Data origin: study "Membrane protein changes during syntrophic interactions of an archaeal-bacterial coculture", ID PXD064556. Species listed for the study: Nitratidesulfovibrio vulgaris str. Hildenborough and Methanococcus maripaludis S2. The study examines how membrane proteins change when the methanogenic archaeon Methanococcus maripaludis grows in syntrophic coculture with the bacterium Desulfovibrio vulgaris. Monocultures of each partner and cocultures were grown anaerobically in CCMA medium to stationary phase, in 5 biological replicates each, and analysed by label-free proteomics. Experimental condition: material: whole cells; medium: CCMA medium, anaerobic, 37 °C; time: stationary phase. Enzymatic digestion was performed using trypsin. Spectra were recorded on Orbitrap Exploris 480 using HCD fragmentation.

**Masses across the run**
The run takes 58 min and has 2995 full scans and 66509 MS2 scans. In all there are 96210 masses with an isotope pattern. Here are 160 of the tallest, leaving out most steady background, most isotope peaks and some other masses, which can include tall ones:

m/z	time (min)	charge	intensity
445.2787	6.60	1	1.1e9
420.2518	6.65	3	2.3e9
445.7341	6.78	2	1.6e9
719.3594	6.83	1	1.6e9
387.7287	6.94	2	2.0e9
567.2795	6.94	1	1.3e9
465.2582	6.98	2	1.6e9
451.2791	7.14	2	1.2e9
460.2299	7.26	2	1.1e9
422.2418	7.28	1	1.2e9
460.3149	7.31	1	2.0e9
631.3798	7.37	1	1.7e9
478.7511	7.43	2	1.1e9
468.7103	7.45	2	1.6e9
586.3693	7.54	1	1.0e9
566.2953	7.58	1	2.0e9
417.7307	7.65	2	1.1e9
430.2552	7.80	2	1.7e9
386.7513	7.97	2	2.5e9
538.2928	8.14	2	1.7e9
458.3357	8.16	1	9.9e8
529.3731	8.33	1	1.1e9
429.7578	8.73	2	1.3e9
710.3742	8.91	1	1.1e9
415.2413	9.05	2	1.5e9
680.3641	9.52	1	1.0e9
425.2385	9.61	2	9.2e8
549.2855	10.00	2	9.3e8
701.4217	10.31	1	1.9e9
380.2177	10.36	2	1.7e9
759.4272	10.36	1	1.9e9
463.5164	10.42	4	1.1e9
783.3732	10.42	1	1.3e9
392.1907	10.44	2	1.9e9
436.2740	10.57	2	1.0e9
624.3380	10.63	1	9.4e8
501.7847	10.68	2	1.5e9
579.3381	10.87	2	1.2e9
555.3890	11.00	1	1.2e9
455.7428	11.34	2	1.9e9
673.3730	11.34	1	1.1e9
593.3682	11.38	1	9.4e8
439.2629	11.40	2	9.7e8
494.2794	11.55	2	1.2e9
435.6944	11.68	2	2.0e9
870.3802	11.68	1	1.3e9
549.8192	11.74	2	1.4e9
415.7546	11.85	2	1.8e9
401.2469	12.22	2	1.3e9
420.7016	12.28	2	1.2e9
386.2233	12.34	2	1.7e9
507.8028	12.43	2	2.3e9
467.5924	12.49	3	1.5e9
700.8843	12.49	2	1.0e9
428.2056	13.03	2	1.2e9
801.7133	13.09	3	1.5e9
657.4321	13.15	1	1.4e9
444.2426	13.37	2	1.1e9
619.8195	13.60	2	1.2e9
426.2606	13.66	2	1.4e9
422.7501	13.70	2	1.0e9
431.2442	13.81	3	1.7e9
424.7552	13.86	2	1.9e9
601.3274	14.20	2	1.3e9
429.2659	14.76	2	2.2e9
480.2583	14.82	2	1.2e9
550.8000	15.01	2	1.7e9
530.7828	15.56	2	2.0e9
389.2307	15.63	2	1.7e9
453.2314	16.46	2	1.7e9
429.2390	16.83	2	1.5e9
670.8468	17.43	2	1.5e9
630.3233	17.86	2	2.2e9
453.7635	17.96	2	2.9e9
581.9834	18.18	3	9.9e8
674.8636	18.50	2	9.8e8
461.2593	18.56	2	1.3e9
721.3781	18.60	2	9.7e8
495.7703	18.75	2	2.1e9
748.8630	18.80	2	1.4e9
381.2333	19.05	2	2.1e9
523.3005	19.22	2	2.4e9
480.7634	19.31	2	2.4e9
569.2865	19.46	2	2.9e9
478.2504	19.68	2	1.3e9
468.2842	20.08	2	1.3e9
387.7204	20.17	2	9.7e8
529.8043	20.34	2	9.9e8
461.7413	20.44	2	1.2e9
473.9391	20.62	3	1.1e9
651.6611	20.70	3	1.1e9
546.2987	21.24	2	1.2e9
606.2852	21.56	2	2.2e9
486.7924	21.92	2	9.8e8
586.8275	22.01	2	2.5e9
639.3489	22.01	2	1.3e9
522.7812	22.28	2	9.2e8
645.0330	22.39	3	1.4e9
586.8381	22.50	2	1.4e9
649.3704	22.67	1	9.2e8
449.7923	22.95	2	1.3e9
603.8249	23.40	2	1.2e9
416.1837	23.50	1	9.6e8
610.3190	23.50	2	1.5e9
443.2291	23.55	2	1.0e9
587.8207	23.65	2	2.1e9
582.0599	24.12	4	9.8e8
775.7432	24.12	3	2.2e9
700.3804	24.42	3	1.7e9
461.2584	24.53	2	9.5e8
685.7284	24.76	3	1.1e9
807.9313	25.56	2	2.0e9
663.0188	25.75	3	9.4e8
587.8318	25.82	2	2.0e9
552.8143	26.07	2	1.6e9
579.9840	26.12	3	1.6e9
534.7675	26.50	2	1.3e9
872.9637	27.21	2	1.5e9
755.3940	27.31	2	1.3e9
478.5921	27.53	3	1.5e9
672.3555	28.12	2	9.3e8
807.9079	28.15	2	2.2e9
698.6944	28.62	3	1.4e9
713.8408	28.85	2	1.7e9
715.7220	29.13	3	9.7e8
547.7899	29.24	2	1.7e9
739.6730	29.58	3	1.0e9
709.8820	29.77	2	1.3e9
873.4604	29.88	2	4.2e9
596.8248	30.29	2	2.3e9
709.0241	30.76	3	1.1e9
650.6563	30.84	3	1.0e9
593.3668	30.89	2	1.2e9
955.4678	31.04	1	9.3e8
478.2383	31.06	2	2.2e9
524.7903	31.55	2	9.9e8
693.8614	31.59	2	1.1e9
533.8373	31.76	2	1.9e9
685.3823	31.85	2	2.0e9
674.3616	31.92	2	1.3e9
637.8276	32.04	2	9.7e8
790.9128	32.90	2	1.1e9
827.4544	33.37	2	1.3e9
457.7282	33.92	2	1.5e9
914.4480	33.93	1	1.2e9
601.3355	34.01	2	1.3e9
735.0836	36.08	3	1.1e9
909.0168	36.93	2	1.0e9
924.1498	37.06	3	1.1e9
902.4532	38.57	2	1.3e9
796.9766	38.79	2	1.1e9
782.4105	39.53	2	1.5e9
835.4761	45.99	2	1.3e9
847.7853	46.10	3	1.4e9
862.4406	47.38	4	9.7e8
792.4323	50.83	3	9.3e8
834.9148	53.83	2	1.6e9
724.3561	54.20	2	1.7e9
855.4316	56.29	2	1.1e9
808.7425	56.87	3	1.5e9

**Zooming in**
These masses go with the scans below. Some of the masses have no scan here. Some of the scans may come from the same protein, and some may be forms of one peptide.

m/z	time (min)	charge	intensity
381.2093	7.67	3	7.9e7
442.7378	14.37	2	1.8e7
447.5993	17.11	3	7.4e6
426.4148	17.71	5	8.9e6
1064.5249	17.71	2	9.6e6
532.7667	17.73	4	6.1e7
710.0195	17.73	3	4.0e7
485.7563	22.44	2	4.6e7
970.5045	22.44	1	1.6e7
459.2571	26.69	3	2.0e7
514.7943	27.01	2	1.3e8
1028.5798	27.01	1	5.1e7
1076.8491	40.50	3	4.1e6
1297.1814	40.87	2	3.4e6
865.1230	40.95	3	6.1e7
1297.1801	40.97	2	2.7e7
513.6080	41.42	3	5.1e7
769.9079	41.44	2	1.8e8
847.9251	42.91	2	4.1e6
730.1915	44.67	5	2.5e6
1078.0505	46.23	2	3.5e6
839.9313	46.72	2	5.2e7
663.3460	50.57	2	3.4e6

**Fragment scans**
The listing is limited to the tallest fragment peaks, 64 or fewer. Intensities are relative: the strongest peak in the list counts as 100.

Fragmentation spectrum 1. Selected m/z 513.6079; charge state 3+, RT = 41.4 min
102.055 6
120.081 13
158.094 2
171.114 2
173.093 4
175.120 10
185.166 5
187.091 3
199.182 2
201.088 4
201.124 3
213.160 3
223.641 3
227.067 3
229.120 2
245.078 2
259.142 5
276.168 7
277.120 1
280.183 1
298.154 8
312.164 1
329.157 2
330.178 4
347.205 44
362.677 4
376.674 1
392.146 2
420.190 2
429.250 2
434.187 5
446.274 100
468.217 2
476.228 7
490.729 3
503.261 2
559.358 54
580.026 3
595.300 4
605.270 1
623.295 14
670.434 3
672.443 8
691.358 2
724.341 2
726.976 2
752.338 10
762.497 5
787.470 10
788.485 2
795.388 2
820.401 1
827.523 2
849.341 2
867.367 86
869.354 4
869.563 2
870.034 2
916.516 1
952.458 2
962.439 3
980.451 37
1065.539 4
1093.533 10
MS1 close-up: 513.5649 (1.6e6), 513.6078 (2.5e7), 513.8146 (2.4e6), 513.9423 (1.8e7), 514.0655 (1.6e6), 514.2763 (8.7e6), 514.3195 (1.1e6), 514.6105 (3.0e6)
Rank 1: GRDFFEDLLVATR (99%)
Peak annotations: 175.120 (y1 +R); 276.168 (y2 +T); 347.205 (y3 +A); 446.274 (y4 +V); 223.641 (y4²⁺); 559.358 (y5 +L); 280.183 (y5²⁺); 672.443 (y6 +L); 787.470 (y7 +D); 916.516 (y8 +E); 329.157 (b3 +GRD); 476.228 (b4 +F); 623.295 (b5 +F); 752.338 (b6 +E); 376.674 (b6²⁺); 867.367 (b7 +D); 434.187 (b7²⁺); 980.451 (b8 +L); 490.729 (b8²⁺); 1093.533 (b9 +L); 158.094 (y1-NH3); 259.142 (y2-NH3); 330.178 (y3-NH3); 429.250 (y4-NH3); 962.439 (b8-H2O); 595.300 (a5); 724.341 (a6); 952.458 (a8); 1065.539 (a9); 171.114 (int(VA)); 173.093 (int(AT)); 185.166 (int(LV-CO)); 201.124 (int(DL-CO)); 213.160 (int(LV)); 227.067 (int(ED-H2O)); 229.120 (int(DL)); 245.078 (int(ED)); 277.120 (int(FE)); 392.146 (int(FED)); 102.055 (imm. E); 120.081 (imm. F)

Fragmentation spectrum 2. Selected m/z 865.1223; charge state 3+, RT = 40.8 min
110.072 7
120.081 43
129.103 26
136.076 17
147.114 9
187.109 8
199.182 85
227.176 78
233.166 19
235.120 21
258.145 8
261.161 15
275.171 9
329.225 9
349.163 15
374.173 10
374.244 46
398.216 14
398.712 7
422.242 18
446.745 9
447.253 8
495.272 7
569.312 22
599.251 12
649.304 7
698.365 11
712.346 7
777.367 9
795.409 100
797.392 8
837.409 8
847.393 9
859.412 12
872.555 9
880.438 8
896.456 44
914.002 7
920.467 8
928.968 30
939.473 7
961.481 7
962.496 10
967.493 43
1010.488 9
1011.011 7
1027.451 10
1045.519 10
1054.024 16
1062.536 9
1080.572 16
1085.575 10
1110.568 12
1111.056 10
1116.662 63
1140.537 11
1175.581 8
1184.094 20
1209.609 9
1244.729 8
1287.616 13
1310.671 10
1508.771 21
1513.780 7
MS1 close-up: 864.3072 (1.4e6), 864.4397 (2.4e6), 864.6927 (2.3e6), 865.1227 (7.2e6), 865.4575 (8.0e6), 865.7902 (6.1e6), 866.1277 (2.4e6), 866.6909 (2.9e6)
Rank 1: LLFLSYPHNPTTELATPEFFQK (99%)
Peak annotations: 147.114 (y1 +K); 275.171 (y2 +Q); 422.242 (y3 +F); 569.312 (y4 +F); 795.409 (y6 +PE); 896.456 (y7 +T); 967.493 (y8 +A); 1080.572 (y9 +L); 1209.609 (y10 +E); 1310.671 (y11 +T); 1508.771 (y13 +PT); 880.438 (y15²⁺ +HN); 928.968 (y16²⁺ +P); 1010.488 (y17²⁺ +Y); 1054.024 (y18²⁺ +S); 1110.568 (y19²⁺ +L); 1184.094 (y20²⁺ +F); 227.176 (b2 +LL); 374.244 (b3 +F); 1085.575 (b9); 1513.780 (b13); 129.103 (y1-H2O); 258.145 (y2-NH3); 1175.581 (y20-NH3²⁺); 199.182 (a2); 233.166 (int(LF-CO)); 235.120 (int(PH)); 261.161 (int(LF)); 349.163 (int(PHN)); 374.173 (int(PEF)); 649.304 (int(PEFFQ)); 110.072 (imm. H); 120.081 (imm. F); 136.076 (imm. Y)

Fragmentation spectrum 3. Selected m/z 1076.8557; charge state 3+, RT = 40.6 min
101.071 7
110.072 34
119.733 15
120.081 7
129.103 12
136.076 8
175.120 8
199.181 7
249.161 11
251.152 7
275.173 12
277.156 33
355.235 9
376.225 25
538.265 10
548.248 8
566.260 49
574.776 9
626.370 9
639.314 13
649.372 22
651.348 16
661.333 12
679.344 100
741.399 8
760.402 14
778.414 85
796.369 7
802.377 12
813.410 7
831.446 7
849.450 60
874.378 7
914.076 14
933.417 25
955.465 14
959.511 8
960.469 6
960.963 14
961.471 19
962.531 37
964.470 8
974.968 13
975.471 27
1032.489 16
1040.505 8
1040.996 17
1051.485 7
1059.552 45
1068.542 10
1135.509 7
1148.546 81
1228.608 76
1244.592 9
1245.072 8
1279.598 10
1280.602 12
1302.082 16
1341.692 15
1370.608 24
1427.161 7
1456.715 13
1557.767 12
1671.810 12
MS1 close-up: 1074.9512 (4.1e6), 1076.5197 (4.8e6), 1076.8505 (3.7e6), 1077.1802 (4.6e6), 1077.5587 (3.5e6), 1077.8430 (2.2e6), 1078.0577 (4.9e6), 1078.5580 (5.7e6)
Rank 1: IYVIHDFAYADLAFDGHMPPSFMQADGAK at M+1 (90%)
Peak annotations: 275.173 (y3 +GAK); 1051.485 (y10); 1148.546 (y11 +P); 574.776 (y11²⁺); 1279.598 (y12 +M); 277.156 (b2 +IY); 376.225 (b3 +V); 626.370 (b5 +IH); 741.399 (b6 +D); 959.511 (b8 +FA); 974.968 (b17²⁺); 129.103 (y1-H2O); 566.260 (y11-NH3²⁺); 249.161 (a2); 101.071 (imm. Q); 110.072 (imm. H); 120.081 (imm. F); 136.076 (imm. Y); 975.471 (b17²⁺ 13C); 1280.602 (y12 13C)

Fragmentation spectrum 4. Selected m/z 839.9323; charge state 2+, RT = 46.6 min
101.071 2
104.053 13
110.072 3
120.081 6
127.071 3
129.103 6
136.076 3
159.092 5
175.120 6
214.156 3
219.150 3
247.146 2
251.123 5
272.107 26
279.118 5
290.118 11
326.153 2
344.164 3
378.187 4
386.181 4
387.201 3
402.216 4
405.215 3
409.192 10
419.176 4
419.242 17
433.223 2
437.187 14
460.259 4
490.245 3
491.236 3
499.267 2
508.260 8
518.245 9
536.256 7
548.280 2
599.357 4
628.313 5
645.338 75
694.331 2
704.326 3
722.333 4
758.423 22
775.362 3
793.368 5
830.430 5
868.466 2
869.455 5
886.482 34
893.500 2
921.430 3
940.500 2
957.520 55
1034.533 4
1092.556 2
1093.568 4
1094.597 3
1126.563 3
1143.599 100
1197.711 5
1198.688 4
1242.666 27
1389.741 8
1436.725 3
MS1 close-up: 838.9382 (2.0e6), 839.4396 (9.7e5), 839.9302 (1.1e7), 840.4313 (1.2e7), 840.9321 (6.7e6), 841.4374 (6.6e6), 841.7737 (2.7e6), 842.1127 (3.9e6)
Rank 1: GTMFVWAQIPEPFR (99%)
Peak annotations: 175.120 (y1 +R); 419.242 (y3 +PF); 548.280 (y4 +E); 645.338 (y5 +P); 758.423 (y6 +I); 886.482 (y7 +Q); 957.520 (y8 +A); 1143.599 (y9 +W); 1242.666 (y10 +V); 1389.741 (y11 +F); 290.118 (b3 +GTM); 437.187 (b4 +F); 536.256 (b5 +V); 722.333 (b6 +W); 793.368 (b7 +A); 921.430 (b8 +Q); 402.216 (y3-NH3); 628.313 (y5-NH3); 868.466 (y7-H2O); 869.455 (y7-NH3); 940.500 (y8-NH3); 1126.563 (y9-NH3); 272.107 (b3-H2O); 419.176 (b4-H2O); 518.245 (b5-H2O); 704.326 (b6-H2O); 775.362 (b7-H2O); 409.192 (a4); 508.260 (a5); 219.150 (int(FV-CO)); 247.146 (int(FV)); 251.123 (int(MF-CO)); 279.118 (int(MF)); 378.187 (int(MFV)); 386.181 (int(WAQ)); 433.223 (int(FVW)); 499.267 (int(WAQI)); 101.071 (imm. Q); 104.053 (imm. M); 120.081 (imm. F); 159.092 (imm. W)

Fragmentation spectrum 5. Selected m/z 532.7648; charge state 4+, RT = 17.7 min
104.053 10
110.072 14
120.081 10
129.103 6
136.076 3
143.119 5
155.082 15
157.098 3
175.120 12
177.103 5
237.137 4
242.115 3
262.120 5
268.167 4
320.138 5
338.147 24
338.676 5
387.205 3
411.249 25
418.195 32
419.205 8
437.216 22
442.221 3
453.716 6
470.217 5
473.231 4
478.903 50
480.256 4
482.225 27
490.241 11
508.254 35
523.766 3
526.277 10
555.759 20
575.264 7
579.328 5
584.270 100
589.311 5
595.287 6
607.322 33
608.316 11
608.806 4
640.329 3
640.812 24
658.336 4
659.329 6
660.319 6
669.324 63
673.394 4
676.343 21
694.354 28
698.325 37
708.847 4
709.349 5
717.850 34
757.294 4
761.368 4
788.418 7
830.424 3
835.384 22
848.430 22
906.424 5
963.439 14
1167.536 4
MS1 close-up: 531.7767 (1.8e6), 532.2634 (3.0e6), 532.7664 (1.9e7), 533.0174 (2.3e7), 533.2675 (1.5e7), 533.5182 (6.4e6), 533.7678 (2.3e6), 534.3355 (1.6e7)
Rank 1: EAHVAVSPGLGFGAHGDDHVR (99%)
Peak annotations: 175.120 (y1 +R); 411.249 (y3 +HV); 526.277 (y4 +D); 698.325 (y6 +GD); 835.384 (y7 +H); 418.195 (y7²⁺); 906.424 (y8 +A); 453.716 (y8²⁺); 963.439 (y9 +G); 482.225 (y9²⁺); 555.759 (y10²⁺ +F); 1167.536 (y11 +G); 584.270 (y11²⁺); 640.812 (y12²⁺ +L); 669.324 (y13²⁺ +G); 717.850 (y14²⁺ +P); 478.903 (y14³⁺); 761.368 (y15²⁺ +S); 338.147 (b3 +EAH); 437.216 (b4 +V); 508.254 (b5 +A); 607.322 (b6 +V); 694.354 (b7 +S); 848.430 (b9 +PG); 575.264 (y11-H2O²⁺); 660.319 (y13-H2O²⁺); 708.847 (y14-H2O²⁺); 320.138 (b3-H2O); 419.205 (b4-H2O); 490.241 (b5-H2O); 589.311 (b6-H2O); 676.343 (b7-H2O); 338.676 (b7-H2O²⁺); 387.205 (b8-H2O²⁺); 830.424 (b9-H2O); 480.256 (a5); 579.328 (a6); 155.082 (int(PG)); 237.137 (int(HV)); 242.115 (int(SPG)); 262.120 (int(GFG)); 268.167 (int(PGL)); 110.072 (imm. H); 120.081 (imm. F); 709.349 (y14-H2O²⁺ 13C)

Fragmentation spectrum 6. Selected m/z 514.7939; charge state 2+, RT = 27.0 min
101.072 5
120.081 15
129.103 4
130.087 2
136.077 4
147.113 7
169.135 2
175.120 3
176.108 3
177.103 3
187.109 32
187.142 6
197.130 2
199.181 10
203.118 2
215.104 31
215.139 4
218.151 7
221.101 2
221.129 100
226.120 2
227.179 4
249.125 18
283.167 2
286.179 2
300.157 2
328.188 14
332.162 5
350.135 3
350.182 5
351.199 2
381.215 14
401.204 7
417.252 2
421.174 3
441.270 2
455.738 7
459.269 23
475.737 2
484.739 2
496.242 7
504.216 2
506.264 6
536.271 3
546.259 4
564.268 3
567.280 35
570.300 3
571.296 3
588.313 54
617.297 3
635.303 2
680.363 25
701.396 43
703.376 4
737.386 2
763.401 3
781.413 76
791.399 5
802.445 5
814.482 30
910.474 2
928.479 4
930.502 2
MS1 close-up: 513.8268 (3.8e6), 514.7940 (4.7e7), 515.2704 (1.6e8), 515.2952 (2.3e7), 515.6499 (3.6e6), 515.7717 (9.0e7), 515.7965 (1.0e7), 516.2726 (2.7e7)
Rank 1: DVLIEGLNR (99%)
Peak annotations: 175.120 (y1 +R); 459.269 (y4 +GLN); 588.313 (y5 +E); 701.396 (y6 +I); 351.199 (y6²⁺); 814.482 (y7 +L); 215.104 (b2 +DV); 328.188 (b3 +L); 441.270 (b4 +I); 570.300 (y5-H2O); 187.109 (a2); 300.157 (int(IEG))
Probable co-eluting peptide: TFTIADYAK, 2+, precursor 515.27. Ions: 147.113 (y1); 218.151 (y2); 249.125 (b2); 381.215 (y3); 496.242 (y4); 567.280 (y5); 680.363 (y6); 781.413 (y7); 928.479 (y8)

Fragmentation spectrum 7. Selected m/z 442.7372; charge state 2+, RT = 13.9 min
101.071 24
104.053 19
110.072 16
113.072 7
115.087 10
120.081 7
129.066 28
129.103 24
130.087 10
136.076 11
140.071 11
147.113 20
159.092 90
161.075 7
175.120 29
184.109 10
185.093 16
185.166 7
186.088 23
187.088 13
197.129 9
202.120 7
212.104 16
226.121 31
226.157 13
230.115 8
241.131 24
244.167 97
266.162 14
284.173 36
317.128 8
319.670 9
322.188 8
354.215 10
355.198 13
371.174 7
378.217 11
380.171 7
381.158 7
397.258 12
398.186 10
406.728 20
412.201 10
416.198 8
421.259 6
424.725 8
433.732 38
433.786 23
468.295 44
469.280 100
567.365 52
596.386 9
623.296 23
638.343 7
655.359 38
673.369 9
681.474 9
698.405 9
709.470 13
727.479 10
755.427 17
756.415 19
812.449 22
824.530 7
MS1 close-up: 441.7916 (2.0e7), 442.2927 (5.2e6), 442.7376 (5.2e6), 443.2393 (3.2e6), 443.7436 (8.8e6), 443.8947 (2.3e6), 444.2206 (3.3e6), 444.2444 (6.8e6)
Rank 1: QTWPQPK (99%)
Peak annotations: 147.113 (y1 +K); 244.167 (y2 +P); 469.280 (y4 +PQ); 655.359 (y5 +W); 756.415 (y6 +T); 230.115 (b2 +QT); 416.198 (b3 +W); 129.103 (y1-H2O); 130.087 (y1-NH3); 226.157 (y2-H2O); 354.215 (y3-H2O); 355.198 (y3-NH3); 319.670 (y5-NH3²⁺); 212.104 (b2-H2O); 398.186 (b3-H2O); 623.296 (b5-H2O); 101.071 (a1); 202.120 (a2); 433.732 (prec-H2O²⁺); 226.121 (int(PQ)); 412.201 (int(WPQ)); 159.092 (imm. W)

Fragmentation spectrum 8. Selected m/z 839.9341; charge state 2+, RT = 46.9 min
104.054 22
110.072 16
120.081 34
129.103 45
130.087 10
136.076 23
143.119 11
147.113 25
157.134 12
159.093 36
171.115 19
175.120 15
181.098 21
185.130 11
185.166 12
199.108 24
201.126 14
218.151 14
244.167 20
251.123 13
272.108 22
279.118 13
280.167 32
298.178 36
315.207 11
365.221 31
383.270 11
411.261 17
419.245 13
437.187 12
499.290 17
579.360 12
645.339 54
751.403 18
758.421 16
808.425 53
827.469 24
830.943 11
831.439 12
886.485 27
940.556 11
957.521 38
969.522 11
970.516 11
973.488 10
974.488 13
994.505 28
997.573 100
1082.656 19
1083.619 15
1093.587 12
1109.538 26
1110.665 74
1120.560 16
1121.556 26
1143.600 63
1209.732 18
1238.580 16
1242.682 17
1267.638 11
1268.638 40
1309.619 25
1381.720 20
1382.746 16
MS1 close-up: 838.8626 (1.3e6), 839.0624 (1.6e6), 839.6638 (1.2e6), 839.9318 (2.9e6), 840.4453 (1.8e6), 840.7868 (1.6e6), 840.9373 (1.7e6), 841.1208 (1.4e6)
The same precursor as scan 4 and at about the same time. The peaks in common include that scan's b4, y1, y3, y5, y6, y7, y8 and y9.
Rank 1: GTMFVWAQIPEPFR (99%)
Peak annotations: 175.120 (y1 +R); 419.245 (y3 +PF); 645.339 (y5 +PE); 758.421 (y6 +I); 886.485 (y7 +Q); 957.521 (y8 +A); 1143.600 (y9 +W); 437.187 (b4); 272.108 (b3-H2O); 104.054 (imm. M); 120.081 (imm. F); 159.093 (imm. W)
Probable co-eluting peptide: VIRELSELGLVAEDWGGDTIFAK, 3+, precursor 840.12. Ions: 147.113 (y1); 218.151 (y2); 365.221 (y3); 751.403 (y7); 808.425 (y8); 827.469 (b7); 940.556 (b8); 994.505 (y9); 997.573 (b9); 1109.538 (y10); 1110.665 (b10); 1209.732 (b11); 1238.580 (y11); 1309.619 (y12)

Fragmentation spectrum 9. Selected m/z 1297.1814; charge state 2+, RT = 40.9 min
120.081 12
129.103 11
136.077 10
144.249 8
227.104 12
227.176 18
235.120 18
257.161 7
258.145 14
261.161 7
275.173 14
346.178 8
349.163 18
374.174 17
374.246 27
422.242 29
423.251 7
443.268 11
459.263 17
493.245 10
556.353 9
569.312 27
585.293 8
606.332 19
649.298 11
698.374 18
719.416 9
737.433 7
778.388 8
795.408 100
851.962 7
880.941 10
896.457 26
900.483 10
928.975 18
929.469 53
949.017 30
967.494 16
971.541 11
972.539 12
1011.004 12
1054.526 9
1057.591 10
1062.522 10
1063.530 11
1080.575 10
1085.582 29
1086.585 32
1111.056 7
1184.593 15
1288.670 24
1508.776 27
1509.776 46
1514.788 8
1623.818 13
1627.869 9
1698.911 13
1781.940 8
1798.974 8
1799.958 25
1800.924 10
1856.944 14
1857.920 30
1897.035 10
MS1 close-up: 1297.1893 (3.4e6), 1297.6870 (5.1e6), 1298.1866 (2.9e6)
The same neutral mass as scan 2, at another charge and at about the same time. Recurring here: scan 2's y3, y4, y6, y7, y8, y9, y13 and y16²⁺.
Rank 1: LLFLSYPHNPTTELATPEFFQK (99%)
Peak annotations: 275.173 (y2 +QK); 422.242 (y3 +F); 569.312 (y4 +F); 795.408 (y6 +PE); 896.457 (y7 +T); 967.494 (y8 +A); 1080.575 (y9 +L); 1508.776 (y13); 1856.944 (y16 +PHN); 928.975 (y16²⁺); 227.176 (b2 +LL); 374.246 (b3 +F); 737.433 (b6 +LSY); 971.541 (b8 +PH); 1085.582 (b9 +N); 129.103 (y1-H2O); 257.161 (y2-H2O); 258.145 (y2-NH3); 778.388 (y6-NH3); 556.353 (b5-H2O); 719.416 (b6-H2O); 1057.591 (a9); 1288.670 (prec-NH3²⁺); 227.104 (int(PE)); 235.120 (int(PH)); 261.161 (int(LF)); 349.163 (int(PHN)); 374.174 (int(PEF)); 649.298 (int(PEFFQ)); 120.081 (imm. F); 136.077 (imm. Y); 972.539 (b8 13C); 1086.585 (b9 13C); 1509.776 (y13 13C)

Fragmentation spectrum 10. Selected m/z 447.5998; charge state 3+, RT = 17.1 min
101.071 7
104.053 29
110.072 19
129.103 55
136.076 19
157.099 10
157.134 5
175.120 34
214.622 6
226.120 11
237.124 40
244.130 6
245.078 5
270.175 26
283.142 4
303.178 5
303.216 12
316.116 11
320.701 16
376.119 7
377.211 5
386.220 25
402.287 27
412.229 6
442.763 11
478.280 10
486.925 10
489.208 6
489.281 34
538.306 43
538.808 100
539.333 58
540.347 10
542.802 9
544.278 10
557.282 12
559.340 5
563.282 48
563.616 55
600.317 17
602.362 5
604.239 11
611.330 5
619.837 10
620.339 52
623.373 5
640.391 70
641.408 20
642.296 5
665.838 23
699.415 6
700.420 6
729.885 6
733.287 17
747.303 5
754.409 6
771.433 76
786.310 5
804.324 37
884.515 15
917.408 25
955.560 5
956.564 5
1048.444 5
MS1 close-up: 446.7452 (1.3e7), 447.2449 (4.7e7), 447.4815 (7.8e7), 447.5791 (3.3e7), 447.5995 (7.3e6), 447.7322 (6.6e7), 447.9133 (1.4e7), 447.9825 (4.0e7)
Rank 1: unidentified

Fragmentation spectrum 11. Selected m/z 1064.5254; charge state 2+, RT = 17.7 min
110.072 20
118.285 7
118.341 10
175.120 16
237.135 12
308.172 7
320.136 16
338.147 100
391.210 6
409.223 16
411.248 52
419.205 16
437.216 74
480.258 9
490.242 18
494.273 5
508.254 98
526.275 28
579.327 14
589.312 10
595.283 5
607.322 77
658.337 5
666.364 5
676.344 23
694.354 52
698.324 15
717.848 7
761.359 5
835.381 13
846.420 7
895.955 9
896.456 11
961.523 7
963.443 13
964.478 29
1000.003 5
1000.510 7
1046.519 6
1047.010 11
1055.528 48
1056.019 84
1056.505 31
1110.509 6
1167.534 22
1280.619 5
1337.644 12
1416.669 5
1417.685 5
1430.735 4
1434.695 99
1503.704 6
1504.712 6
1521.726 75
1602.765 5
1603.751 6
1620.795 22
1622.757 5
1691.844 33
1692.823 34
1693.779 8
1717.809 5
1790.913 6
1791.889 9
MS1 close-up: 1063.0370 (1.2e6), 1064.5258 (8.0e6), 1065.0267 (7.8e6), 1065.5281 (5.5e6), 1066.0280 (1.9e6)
The same neutral mass as scan 5, in a different charge state and at about the same time. Shared peaks include scan 5's y3, y4, y6, y7, y9, y11, y14²⁺ and y15²⁺.
Rank 1: EAHVAVSPGLGFGAHGDDHVR (99%)
Peak annotations: 175.120 (y1 +R); 411.248 (y3 +HV); 526.275 (y4 +D); 698.324 (y6 +GD); 835.381 (y7 +H); 963.443 (y9 +GA); 1110.509 (y10 +F); 1167.534 (y11 +G); 1280.619 (y12 +L); 1337.644 (y13 +G); 1434.695 (y14 +P); 717.848 (y14²⁺); 1521.726 (y15 +S); 761.359 (y15²⁺); 1620.795 (y16 +V); 1691.844 (y17 +A); 846.420 (y17²⁺); 1790.913 (y18 +V); 895.955 (y18²⁺); 964.478 (y19²⁺ +H); 1000.003 (y20²⁺ +A); 338.147 (b3 +EAH); 437.216 (b4 +V); 508.254 (b5 +A); 607.322 (b6 +V); 694.354 (b7 +S); 961.523 (b10 +PGL); 1430.735 (b15); 1602.765 (b17 +GD); 1717.809 (b18 +D); 1503.704 (y15-H2O); 1504.712 (y15-NH3); 320.136 (b3-H2O); 419.205 (b4-H2O); 490.242 (b5-H2O); 589.312 (b6-H2O); 676.344 (b7-H2O); 409.223 (a4); 480.258 (a5); 579.327 (a6); 666.364 (a7); 1055.528 (prec-H2O²⁺); 1056.019 (prec-NH3²⁺); 237.135 (int(HV)); 308.172 (int(AHV)); 110.072 (imm. H); 896.456 (y18²⁺ 13C); 1000.510 (y20²⁺ 13C)

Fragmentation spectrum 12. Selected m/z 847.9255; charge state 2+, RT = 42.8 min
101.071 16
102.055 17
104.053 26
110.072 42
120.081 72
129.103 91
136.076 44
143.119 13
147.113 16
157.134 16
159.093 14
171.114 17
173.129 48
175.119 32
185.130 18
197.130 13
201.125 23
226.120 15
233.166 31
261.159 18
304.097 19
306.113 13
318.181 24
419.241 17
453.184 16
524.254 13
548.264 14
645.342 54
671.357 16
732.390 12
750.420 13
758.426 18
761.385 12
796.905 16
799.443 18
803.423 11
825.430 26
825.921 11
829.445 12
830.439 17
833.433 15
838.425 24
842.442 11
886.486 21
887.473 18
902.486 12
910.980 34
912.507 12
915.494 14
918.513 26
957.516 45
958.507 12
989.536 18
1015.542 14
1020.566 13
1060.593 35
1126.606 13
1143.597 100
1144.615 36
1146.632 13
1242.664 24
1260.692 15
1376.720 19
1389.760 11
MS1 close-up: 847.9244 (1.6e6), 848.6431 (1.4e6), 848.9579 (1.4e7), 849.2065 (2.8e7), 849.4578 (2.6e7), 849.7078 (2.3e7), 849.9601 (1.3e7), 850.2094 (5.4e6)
Compared with scan 8, the neutral mass is about 15.98 Da heavier. Recurring here: that scan's y1, y3, y5, y6, y7, y8 and y9.
Rank 1: GTM(ox)FVWAQIPEPFR (99%)
Peak annotations: 175.119 (y1 +R); 419.241 (y3 +PF); 645.342 (y5 +PE); 758.426 (y6 +I); 886.486 (y7 +Q); 957.516 (y8 +A); 1143.597 (y9 +W); 1242.664 (y10 +V); 306.113 (b3 +GTM(ox)); 453.184 (b4 +F); 101.071 (imm. Q); 102.055 (imm. E); 104.053 (imm. M); 120.081 (imm. F); 159.093 (imm. W)

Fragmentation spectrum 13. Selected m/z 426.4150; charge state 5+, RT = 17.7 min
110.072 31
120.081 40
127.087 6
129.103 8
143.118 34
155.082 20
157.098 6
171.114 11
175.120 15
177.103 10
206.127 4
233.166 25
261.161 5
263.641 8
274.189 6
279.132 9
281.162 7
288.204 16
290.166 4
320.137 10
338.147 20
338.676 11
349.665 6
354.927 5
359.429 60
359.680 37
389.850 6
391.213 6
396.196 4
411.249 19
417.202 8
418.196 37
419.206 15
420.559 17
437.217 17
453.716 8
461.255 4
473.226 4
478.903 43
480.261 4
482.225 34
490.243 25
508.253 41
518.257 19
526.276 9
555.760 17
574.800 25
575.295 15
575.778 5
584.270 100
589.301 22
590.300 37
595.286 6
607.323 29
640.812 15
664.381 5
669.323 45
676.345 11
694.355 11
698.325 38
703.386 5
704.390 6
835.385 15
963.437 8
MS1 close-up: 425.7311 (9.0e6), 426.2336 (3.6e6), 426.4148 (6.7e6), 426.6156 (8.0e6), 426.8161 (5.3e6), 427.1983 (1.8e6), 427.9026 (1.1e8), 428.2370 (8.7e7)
The same neutral mass as scan 11, in a different charge state and at about the same time. Recurring here: scan 11's b6, b7, y1, y3, y4, y6, y7 and y9.
Rank 1: EAHVAVSPGLGFGAHGDDHVR (99%)
Peak annotations: 175.120 (y1 +R); 274.189 (y2 +V); 411.249 (y3 +H); 206.127 (y3²⁺); 526.276 (y4 +D); 263.641 (y4²⁺); 698.325 (y6 +GD); 349.665 (y6²⁺); 835.385 (y7 +H); 418.196 (y7²⁺); 279.132 (y7³⁺); 453.716 (y8²⁺ +A); 963.437 (y9 +G); 482.225 (y9²⁺); 555.760 (y10²⁺ +F); 584.270 (y11²⁺ +G); 389.850 (y11³⁺); 640.812 (y12²⁺ +L); 669.323 (y13²⁺ +G); 478.903 (y14³⁺ +P); 338.147 (b3 +EAH); 437.217 (b4 +V); 508.253 (b5 +A); 607.323 (b6 +V); 694.355 (b7 +S); 320.137 (b3-H2O); 419.206 (b4-H2O); 490.243 (b5-H2O); 676.345 (b7-H2O); 338.676 (b7-H2O²⁺); 480.261 (a5); 127.087 (int(PG-CO)); 143.118 (int(VA-CO)); 155.082 (int(PG)); 171.114 (int(VA)); 110.072 (imm. H); 120.081 (imm. F)

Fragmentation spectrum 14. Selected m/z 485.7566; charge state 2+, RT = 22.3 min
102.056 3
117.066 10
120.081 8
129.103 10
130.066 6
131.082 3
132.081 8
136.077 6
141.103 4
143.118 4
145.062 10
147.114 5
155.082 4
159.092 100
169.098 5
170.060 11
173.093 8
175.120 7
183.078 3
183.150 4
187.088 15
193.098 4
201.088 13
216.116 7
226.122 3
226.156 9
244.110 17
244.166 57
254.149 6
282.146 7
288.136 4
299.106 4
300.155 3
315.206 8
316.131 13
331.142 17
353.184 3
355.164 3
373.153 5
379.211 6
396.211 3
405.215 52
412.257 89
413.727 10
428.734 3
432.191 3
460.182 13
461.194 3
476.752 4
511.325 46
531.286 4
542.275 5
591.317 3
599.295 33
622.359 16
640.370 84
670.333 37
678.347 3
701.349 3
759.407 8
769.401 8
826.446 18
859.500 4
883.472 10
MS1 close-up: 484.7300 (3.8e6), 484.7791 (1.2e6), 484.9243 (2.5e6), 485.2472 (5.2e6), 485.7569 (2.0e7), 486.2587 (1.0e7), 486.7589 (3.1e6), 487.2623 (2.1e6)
Rank 1: SGWEVPAPK (99%)
Peak annotations: 147.114 (y1 +K); 244.166 (y2 +P); 315.206 (y3 +A); 412.257 (y4 +P); 511.325 (y5 +V); 640.370 (y6 +E); 826.446 (y7 +W); 413.727 (y7²⁺); 883.472 (y8 +G); 145.062 (b2 +SG); 331.142 (b3 +W); 460.182 (b4 +E); 129.103 (y1-H2O); 226.156 (y2-H2O); 622.359 (y6-H2O); 405.215 (y7-NH3²⁺); 117.066 (a2); 432.191 (a4); 476.752 (prec-H2O²⁺); 141.103 (int(PA-CO)); 169.098 (int(PA)); 216.116 (int(GW-CO)); 244.110 (int(GW)); 288.136 (int(WE-CO)); 316.131 (int(WE)); 373.153 (int(GWE)); 102.056 (imm. E); 159.092 (imm. W)

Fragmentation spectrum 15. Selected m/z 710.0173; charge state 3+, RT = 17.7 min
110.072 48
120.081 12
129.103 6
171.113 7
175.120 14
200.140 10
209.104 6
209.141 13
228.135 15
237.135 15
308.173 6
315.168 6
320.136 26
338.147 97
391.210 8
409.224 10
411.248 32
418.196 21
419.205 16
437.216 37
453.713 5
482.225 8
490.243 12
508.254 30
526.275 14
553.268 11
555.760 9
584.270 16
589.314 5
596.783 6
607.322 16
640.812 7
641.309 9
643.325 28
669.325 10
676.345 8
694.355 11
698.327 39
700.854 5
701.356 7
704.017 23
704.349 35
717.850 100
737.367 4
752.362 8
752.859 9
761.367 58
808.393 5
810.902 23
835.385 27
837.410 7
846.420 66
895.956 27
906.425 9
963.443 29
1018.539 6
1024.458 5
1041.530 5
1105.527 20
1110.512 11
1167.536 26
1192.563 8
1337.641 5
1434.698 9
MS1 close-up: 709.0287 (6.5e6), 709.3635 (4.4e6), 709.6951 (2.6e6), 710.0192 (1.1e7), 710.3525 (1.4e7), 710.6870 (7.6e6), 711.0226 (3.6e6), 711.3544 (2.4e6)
Same neutral mass as scan 5, in a different charge state and at about the same time. The peaks in common include scan 5's y9²⁺, y10²⁺, y11, y11²⁺, y12²⁺, y13²⁺, y14²⁺ and y15²⁺.
Rank 1: EAHVAVSPGLGFGAHGDDHVR (99%)
Peak annotations: 175.120 (y1 +R); 411.248 (y3 +HV); 526.275 (y4 +D); 641.309 (y5 +D); 698.327 (y6 +G); 835.385 (y7 +H); 418.196 (y7²⁺); 906.425 (y8 +A); 453.713 (y8²⁺); 963.443 (y9 +G); 482.225 (y9²⁺); 1110.512 (y10 +F); 555.760 (y10²⁺); 1167.536 (y11 +G); 584.270 (y11²⁺); 640.812 (y12²⁺ +L); 1337.641 (y13 +G); 669.325 (y13²⁺); 1434.698 (y14 +P); 717.850 (y14²⁺); 761.367 (y15²⁺ +S); 810.902 (y16²⁺ +V); 846.420 (y17²⁺ +A); 895.956 (y18²⁺ +V); 643.325 (y19³⁺ +H); 338.147 (b3 +EAH); 437.216 (b4 +V); 508.254 (b5 +A); 607.322 (b6 +V); 694.355 (b7 +S); 1018.539 (b11); 752.362 (y15-H2O²⁺); 752.859 (y15-NH3²⁺); 837.410 (y17-H2O²⁺); 320.136 (b3-H2O); 419.205 (b4-H2O); 490.243 (b5-H2O); 589.314 (b6-H2O); 676.345 (b7-H2O); 409.224 (a4); 704.017 (prec-H2O³⁺); 704.349 (prec-NH3³⁺); 171.113 (int(VA)); 209.104 (int(AH)); 209.141 (int(HV-CO)); 228.135 (int(GLG)); 237.135 (int(HV)); 308.173 (int(AHV)); 110.072 (imm. H); 120.081 (imm. F)

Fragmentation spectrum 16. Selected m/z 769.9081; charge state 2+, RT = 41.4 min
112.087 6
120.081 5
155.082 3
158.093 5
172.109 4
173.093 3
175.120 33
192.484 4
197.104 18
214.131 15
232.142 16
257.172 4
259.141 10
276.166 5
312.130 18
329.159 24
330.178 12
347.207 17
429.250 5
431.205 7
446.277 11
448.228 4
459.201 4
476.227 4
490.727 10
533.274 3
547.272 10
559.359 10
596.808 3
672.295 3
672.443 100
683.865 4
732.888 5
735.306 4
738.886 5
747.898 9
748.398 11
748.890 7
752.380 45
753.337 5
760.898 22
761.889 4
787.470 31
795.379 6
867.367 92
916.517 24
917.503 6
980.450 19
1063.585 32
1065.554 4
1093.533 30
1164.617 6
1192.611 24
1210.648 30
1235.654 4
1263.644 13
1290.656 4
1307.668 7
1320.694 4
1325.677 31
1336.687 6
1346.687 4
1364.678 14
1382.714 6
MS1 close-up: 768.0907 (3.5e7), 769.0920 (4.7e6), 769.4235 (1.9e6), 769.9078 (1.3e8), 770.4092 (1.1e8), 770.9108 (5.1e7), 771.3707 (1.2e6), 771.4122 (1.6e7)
The same neutral mass as scan 1, at another charge and at about the same time. The peaks in common include scan 1's y1, y2, y3, y4, y5, y6, y7 and y8.
Rank 1: GRDFFEDLLVATR (99%)
Peak annotations: 175.120 (y1 +R); 276.166 (y2 +T); 347.207 (y3 +A); 446.277 (y4 +V); 559.359 (y5 +L); 672.443 (y6 +L); 787.470 (y7 +D); 916.517 (y8 +E); 1063.585 (y9 +F); 1210.648 (y10 +F); 1325.677 (y11 +D); 214.131 (b2 +GR); 329.159 (b3 +D); 476.227 (b4 +F); 867.367 (b7 +FED); 980.450 (b8 +L); 490.727 (b8²⁺); 1093.533 (b9 +L); 547.272 (b9²⁺); 1192.611 (b10 +V); 596.808 (b10²⁺); 1263.644 (b11 +A); 1364.678 (b12 +T); 158.093 (y1-NH3); 259.141 (y2-NH3); 330.178 (y3-NH3); 429.250 (y4-NH3); 1307.668 (y11-H2O); 732.888 (y12-NH3²⁺); 197.104 (b2-NH3); 312.130 (b3-NH3); 459.201 (b4-NH3); 735.306 (b6-NH3); 1346.687 (b12-H2O); 1164.617 (a10); 1235.654 (a11); 1336.687 (a12); 760.898 (prec-H2O²⁺); 155.082 (int(AT-H2O)); 173.093 (int(AT)); 112.087 (imm. R-NH3); 120.081 (imm. F)

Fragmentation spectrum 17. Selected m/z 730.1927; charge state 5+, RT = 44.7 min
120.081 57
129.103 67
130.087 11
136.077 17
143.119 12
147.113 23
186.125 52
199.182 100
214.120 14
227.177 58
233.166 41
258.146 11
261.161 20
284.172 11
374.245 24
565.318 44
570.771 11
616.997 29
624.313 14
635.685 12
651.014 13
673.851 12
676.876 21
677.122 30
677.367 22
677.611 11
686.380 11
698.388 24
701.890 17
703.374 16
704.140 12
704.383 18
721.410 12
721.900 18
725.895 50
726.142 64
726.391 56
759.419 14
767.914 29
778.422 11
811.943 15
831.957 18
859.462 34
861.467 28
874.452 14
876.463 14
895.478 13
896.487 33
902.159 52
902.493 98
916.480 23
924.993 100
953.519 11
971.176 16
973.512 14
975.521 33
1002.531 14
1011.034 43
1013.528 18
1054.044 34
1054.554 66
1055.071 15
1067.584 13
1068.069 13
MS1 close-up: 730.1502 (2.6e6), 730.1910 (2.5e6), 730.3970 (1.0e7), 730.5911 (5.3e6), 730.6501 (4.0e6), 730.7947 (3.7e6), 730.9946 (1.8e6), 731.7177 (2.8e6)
Against scan 2, this peptide measures about 1053.58 Da heavier. Shared peaks include that scan's b2, b3 and y1.
Rank 1: LLFLSYPHNPTTELATPEFFQKVVDFAKEHK (90%)
Peak annotations: 147.113 (y1 +K); 284.172 (y2 +H); 759.419 (y6); 874.452 (y7 +D); 973.512 (y8 +V); 811.943 (y13²⁺); 876.463 (y14²⁺ +E); 924.993 (y15²⁺ +P); 616.997 (y15³⁺); 975.521 (y16²⁺ +T); 1011.034 (y17²⁺ +A); 1067.584 (y18²⁺ +L); 227.177 (b2 +LL); 374.245 (b3 +F); 129.103 (y1-H2O); 130.087 (y1-NH3); 916.480 (y15-NH3²⁺); 1002.531 (y17-NH3²⁺); 953.519 (b8-H2O); 199.182 (a2); 120.081 (imm. F); 136.077 (imm. Y)

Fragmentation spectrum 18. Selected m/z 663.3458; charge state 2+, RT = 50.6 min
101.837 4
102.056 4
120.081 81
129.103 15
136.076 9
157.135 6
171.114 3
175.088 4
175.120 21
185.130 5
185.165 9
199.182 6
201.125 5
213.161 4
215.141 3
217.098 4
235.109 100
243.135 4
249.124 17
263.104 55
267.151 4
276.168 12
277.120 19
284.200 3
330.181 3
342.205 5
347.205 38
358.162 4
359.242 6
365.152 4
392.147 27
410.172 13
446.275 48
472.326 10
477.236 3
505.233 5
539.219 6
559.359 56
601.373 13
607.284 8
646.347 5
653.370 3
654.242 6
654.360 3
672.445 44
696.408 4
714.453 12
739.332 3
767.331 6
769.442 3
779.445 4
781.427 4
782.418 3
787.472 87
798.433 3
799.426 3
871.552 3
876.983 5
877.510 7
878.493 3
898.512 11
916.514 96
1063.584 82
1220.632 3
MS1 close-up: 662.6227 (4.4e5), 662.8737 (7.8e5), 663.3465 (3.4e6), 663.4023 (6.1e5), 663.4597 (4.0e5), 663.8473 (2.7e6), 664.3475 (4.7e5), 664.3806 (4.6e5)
Against scan 16, this peptide measures about 213.12 Da lighter. The peaks in common include that scan's y2, y3, y4, y5, y6, y7, y8 and y9. Shifted by that mass: scan 16's b4 to 263.104 (b2 here), b7 to 654.242 (b5 here), b8 to 767.331 (b6 here).
Rank 1: DFFEDLLVATR (99%)
Peak annotations: 175.120 (y1 +R); 276.168 (y2 +T); 347.205 (y3 +A); 446.275 (y4 +V); 559.359 (y5 +L); 672.445 (y6 +L); 787.472 (y7 +D); 916.514 (y8 +E); 1063.584 (y9 +F); 263.104 (b2 +DF); 410.172 (b3 +F); 539.219 (b4 +E); 654.242 (b5 +D); 767.331 (b6 +L); 330.181 (y3-NH3); 898.512 (y8-H2O); 235.109 (a2); 739.332 (a6); 171.114 (int(VA)); 185.165 (int(LV-CO)); 213.161 (int(LV)); 249.124 (int(FE-CO)); 277.120 (int(FE)); 284.200 (int(LVA)); 342.205 (int(DLL)); 358.162 (int(EDL)); 392.147 (int(FED)); 505.233 (int(FEDL)); 102.056 (imm. E); 120.081 (imm. F)

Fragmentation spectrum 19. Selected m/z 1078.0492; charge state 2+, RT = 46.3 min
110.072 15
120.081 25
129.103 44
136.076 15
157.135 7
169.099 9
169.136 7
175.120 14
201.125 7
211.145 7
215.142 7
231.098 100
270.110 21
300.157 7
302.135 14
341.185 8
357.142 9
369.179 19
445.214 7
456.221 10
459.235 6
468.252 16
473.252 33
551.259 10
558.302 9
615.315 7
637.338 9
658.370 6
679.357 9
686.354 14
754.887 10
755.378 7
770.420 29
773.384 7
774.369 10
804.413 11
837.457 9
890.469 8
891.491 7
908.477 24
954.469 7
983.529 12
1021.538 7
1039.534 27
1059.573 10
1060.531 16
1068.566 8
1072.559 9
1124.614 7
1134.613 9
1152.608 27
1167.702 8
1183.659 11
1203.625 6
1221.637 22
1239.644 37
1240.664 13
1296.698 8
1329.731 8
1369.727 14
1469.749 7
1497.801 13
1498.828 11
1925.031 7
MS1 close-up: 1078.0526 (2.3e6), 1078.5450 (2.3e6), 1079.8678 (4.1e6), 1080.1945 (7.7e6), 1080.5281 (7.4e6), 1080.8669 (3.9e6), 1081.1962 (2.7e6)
Rank 1: EGLSHLSLAMLSPGDVVFAPD (99%)
Peak annotations: 231.098 (y2 +PD); 302.135 (y3 +A); 300.157 (b3 +EGL); 637.338 (b6 +SHL); 837.457 (b8 +SL); 908.477 (b9 +A); 1039.534 (b10 +M); 1152.608 (b11 +L); 1239.644 (b12 +S); 754.887 (b15²⁺ +PGD); 804.413 (b16²⁺ +V); 1925.031 (b19 +VFA); 369.179 (b4-H2O); 890.469 (b9-H2O); 1021.538 (b10-H2O); 1134.613 (b11-H2O); 1221.637 (b12-H2O); 1124.614 (a11); 169.099 (int(AP)); 201.125 (int(LS)); 270.110 (int(PGD)); 357.142 (int(SPGD)); 615.315 (int(PGDVVF)); 110.072 (imm. H); 120.081 (imm. F)

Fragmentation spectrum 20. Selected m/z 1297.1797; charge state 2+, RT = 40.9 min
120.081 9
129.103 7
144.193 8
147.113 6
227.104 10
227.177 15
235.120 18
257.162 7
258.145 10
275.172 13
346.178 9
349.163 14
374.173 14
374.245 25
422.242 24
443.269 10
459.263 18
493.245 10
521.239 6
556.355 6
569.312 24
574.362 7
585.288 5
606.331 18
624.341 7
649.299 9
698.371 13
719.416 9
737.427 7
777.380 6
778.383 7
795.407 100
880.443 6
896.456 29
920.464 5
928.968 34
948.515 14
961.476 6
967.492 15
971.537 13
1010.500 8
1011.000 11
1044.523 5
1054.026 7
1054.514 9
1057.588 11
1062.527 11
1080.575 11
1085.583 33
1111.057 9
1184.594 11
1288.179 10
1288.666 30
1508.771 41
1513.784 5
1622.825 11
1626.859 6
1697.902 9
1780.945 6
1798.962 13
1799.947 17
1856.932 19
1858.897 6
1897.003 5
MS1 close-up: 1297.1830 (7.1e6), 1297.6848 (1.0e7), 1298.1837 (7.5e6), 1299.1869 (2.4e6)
Same neutral mass as scan 2, at another charge and at about the same time. Recurring here: scan 2's y6, y7, y8, y9, y13, y15²⁺, y16²⁺ and y17²⁺.
Rank 1: LLFLSYPHNPTTELATPEFFQK (99%)
Peak annotations: 147.113 (y1 +K); 275.172 (y2 +Q); 422.242 (y3 +F); 569.312 (y4 +F); 795.407 (y6 +PE); 896.456 (y7 +T); 967.492 (y8 +A); 1080.575 (y9 +L); 1508.771 (y13); 1622.825 (y14 +N); 880.443 (y15²⁺ +H); 1856.932 (y16 +P); 928.968 (y16²⁺); 1010.500 (y17²⁺ +Y); 227.177 (b2 +LL); 374.245 (b3 +F); 574.362 (b5 +LS); 737.427 (b6 +Y); 971.537 (b8 +PH); 1085.583 (b9 +N); 1513.784 (b13); 1626.859 (b14 +L); 1697.902 (b15 +A); 129.103 (y1-H2O); 257.162 (y2-H2O); 258.145 (y2-NH3); 778.383 (y6-NH3); 556.355 (b5-H2O); 719.416 (b6-H2O); 1780.945 (b16-H2O); 1057.588 (a9); 1288.179 (prec-H2O²⁺); 1288.666 (prec-NH3²⁺); 227.104 (int(PE)); 235.120 (int(PH)); 349.163 (int(PHN)); 374.173 (int(PEF)); 521.239 (int(PEFF)); 649.299 (int(PEFFQ)); 120.081 (imm. F); 1011.000 (y17²⁺ 13C)

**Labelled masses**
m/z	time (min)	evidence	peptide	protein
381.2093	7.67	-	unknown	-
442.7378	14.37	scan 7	QTWPQPK	Aminotransferase (Q72DN8)
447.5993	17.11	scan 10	unknown	-
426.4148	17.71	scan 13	EAHVAVSPGLGFGAHGDDHVR	Aminotransferase (Q72DN8)
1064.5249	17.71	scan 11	EAHVAVSPGLGFGAHGDDHVR	Aminotransferase (Q72DN8)
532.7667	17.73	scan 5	EAHVAVSPGLGFGAHGDDHVR	Aminotransferase (Q72DN8)
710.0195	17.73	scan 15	EAHVAVSPGLGFGAHGDDHVR	Aminotransferase (Q72DN8)
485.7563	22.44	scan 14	SGWEVPAPK	Aminotransferase (Q72DN8)
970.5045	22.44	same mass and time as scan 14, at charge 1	SGWEVPAPK	Aminotransferase (Q72DN8)
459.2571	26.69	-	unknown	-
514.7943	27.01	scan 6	DVLIEGLNR	Aminotransferase (Q72DN8)
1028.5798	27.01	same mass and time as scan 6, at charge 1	DVLIEGLNR	Aminotransferase (Q72DN8)
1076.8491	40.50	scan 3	IYVIHDFAYADLAFDGHMPPSFMQADGAK at M+1	Aminotransferase (Q72DN8)
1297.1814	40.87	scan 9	LLFLSYPHNPTTELATPEFFQK	Aminotransferase (Q72DN8)
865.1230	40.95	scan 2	LLFLSYPHNPTTELATPEFFQK	Aminotransferase (Q72DN8)
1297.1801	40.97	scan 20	LLFLSYPHNPTTELATPEFFQK	Aminotransferase (Q72DN8)
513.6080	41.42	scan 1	GRDFFEDLLVATR	Aminotransferase (Q72DN8)
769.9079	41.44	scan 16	GRDFFEDLLVATR	Aminotransferase (Q72DN8)
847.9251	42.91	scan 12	GTM(ox)FVWAQIPEPFR	Aminotransferase (Q72DN8)
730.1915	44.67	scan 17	LLFLSYPHNPTTELATPEFFQKVVDFAKEHK	Aminotransferase (Q72DN8)
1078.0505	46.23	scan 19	EGLSHLSLAMLSPGDVVFAPD	Aminotransferase (Q72DN8)
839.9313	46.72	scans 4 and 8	GTMFVWAQIPEPFR	Aminotransferase (Q72DN8)
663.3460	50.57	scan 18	DFFEDLLVATR	Aminotransferase (Q72DN8)

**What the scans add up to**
- Scans 1, 2, 3, 4, 5, 6, 7, 8, 9, 11, 12, 13, 14, 15, 16, 17, 18, 19 and 20: 11 peptides of Aminotransferase (DVU_0891, Q72DN8, Nitratidesulfovibrio vulgaris). These scans cover residues 105-125, 150-229, 304-335 and 349-369 of its 397 residues.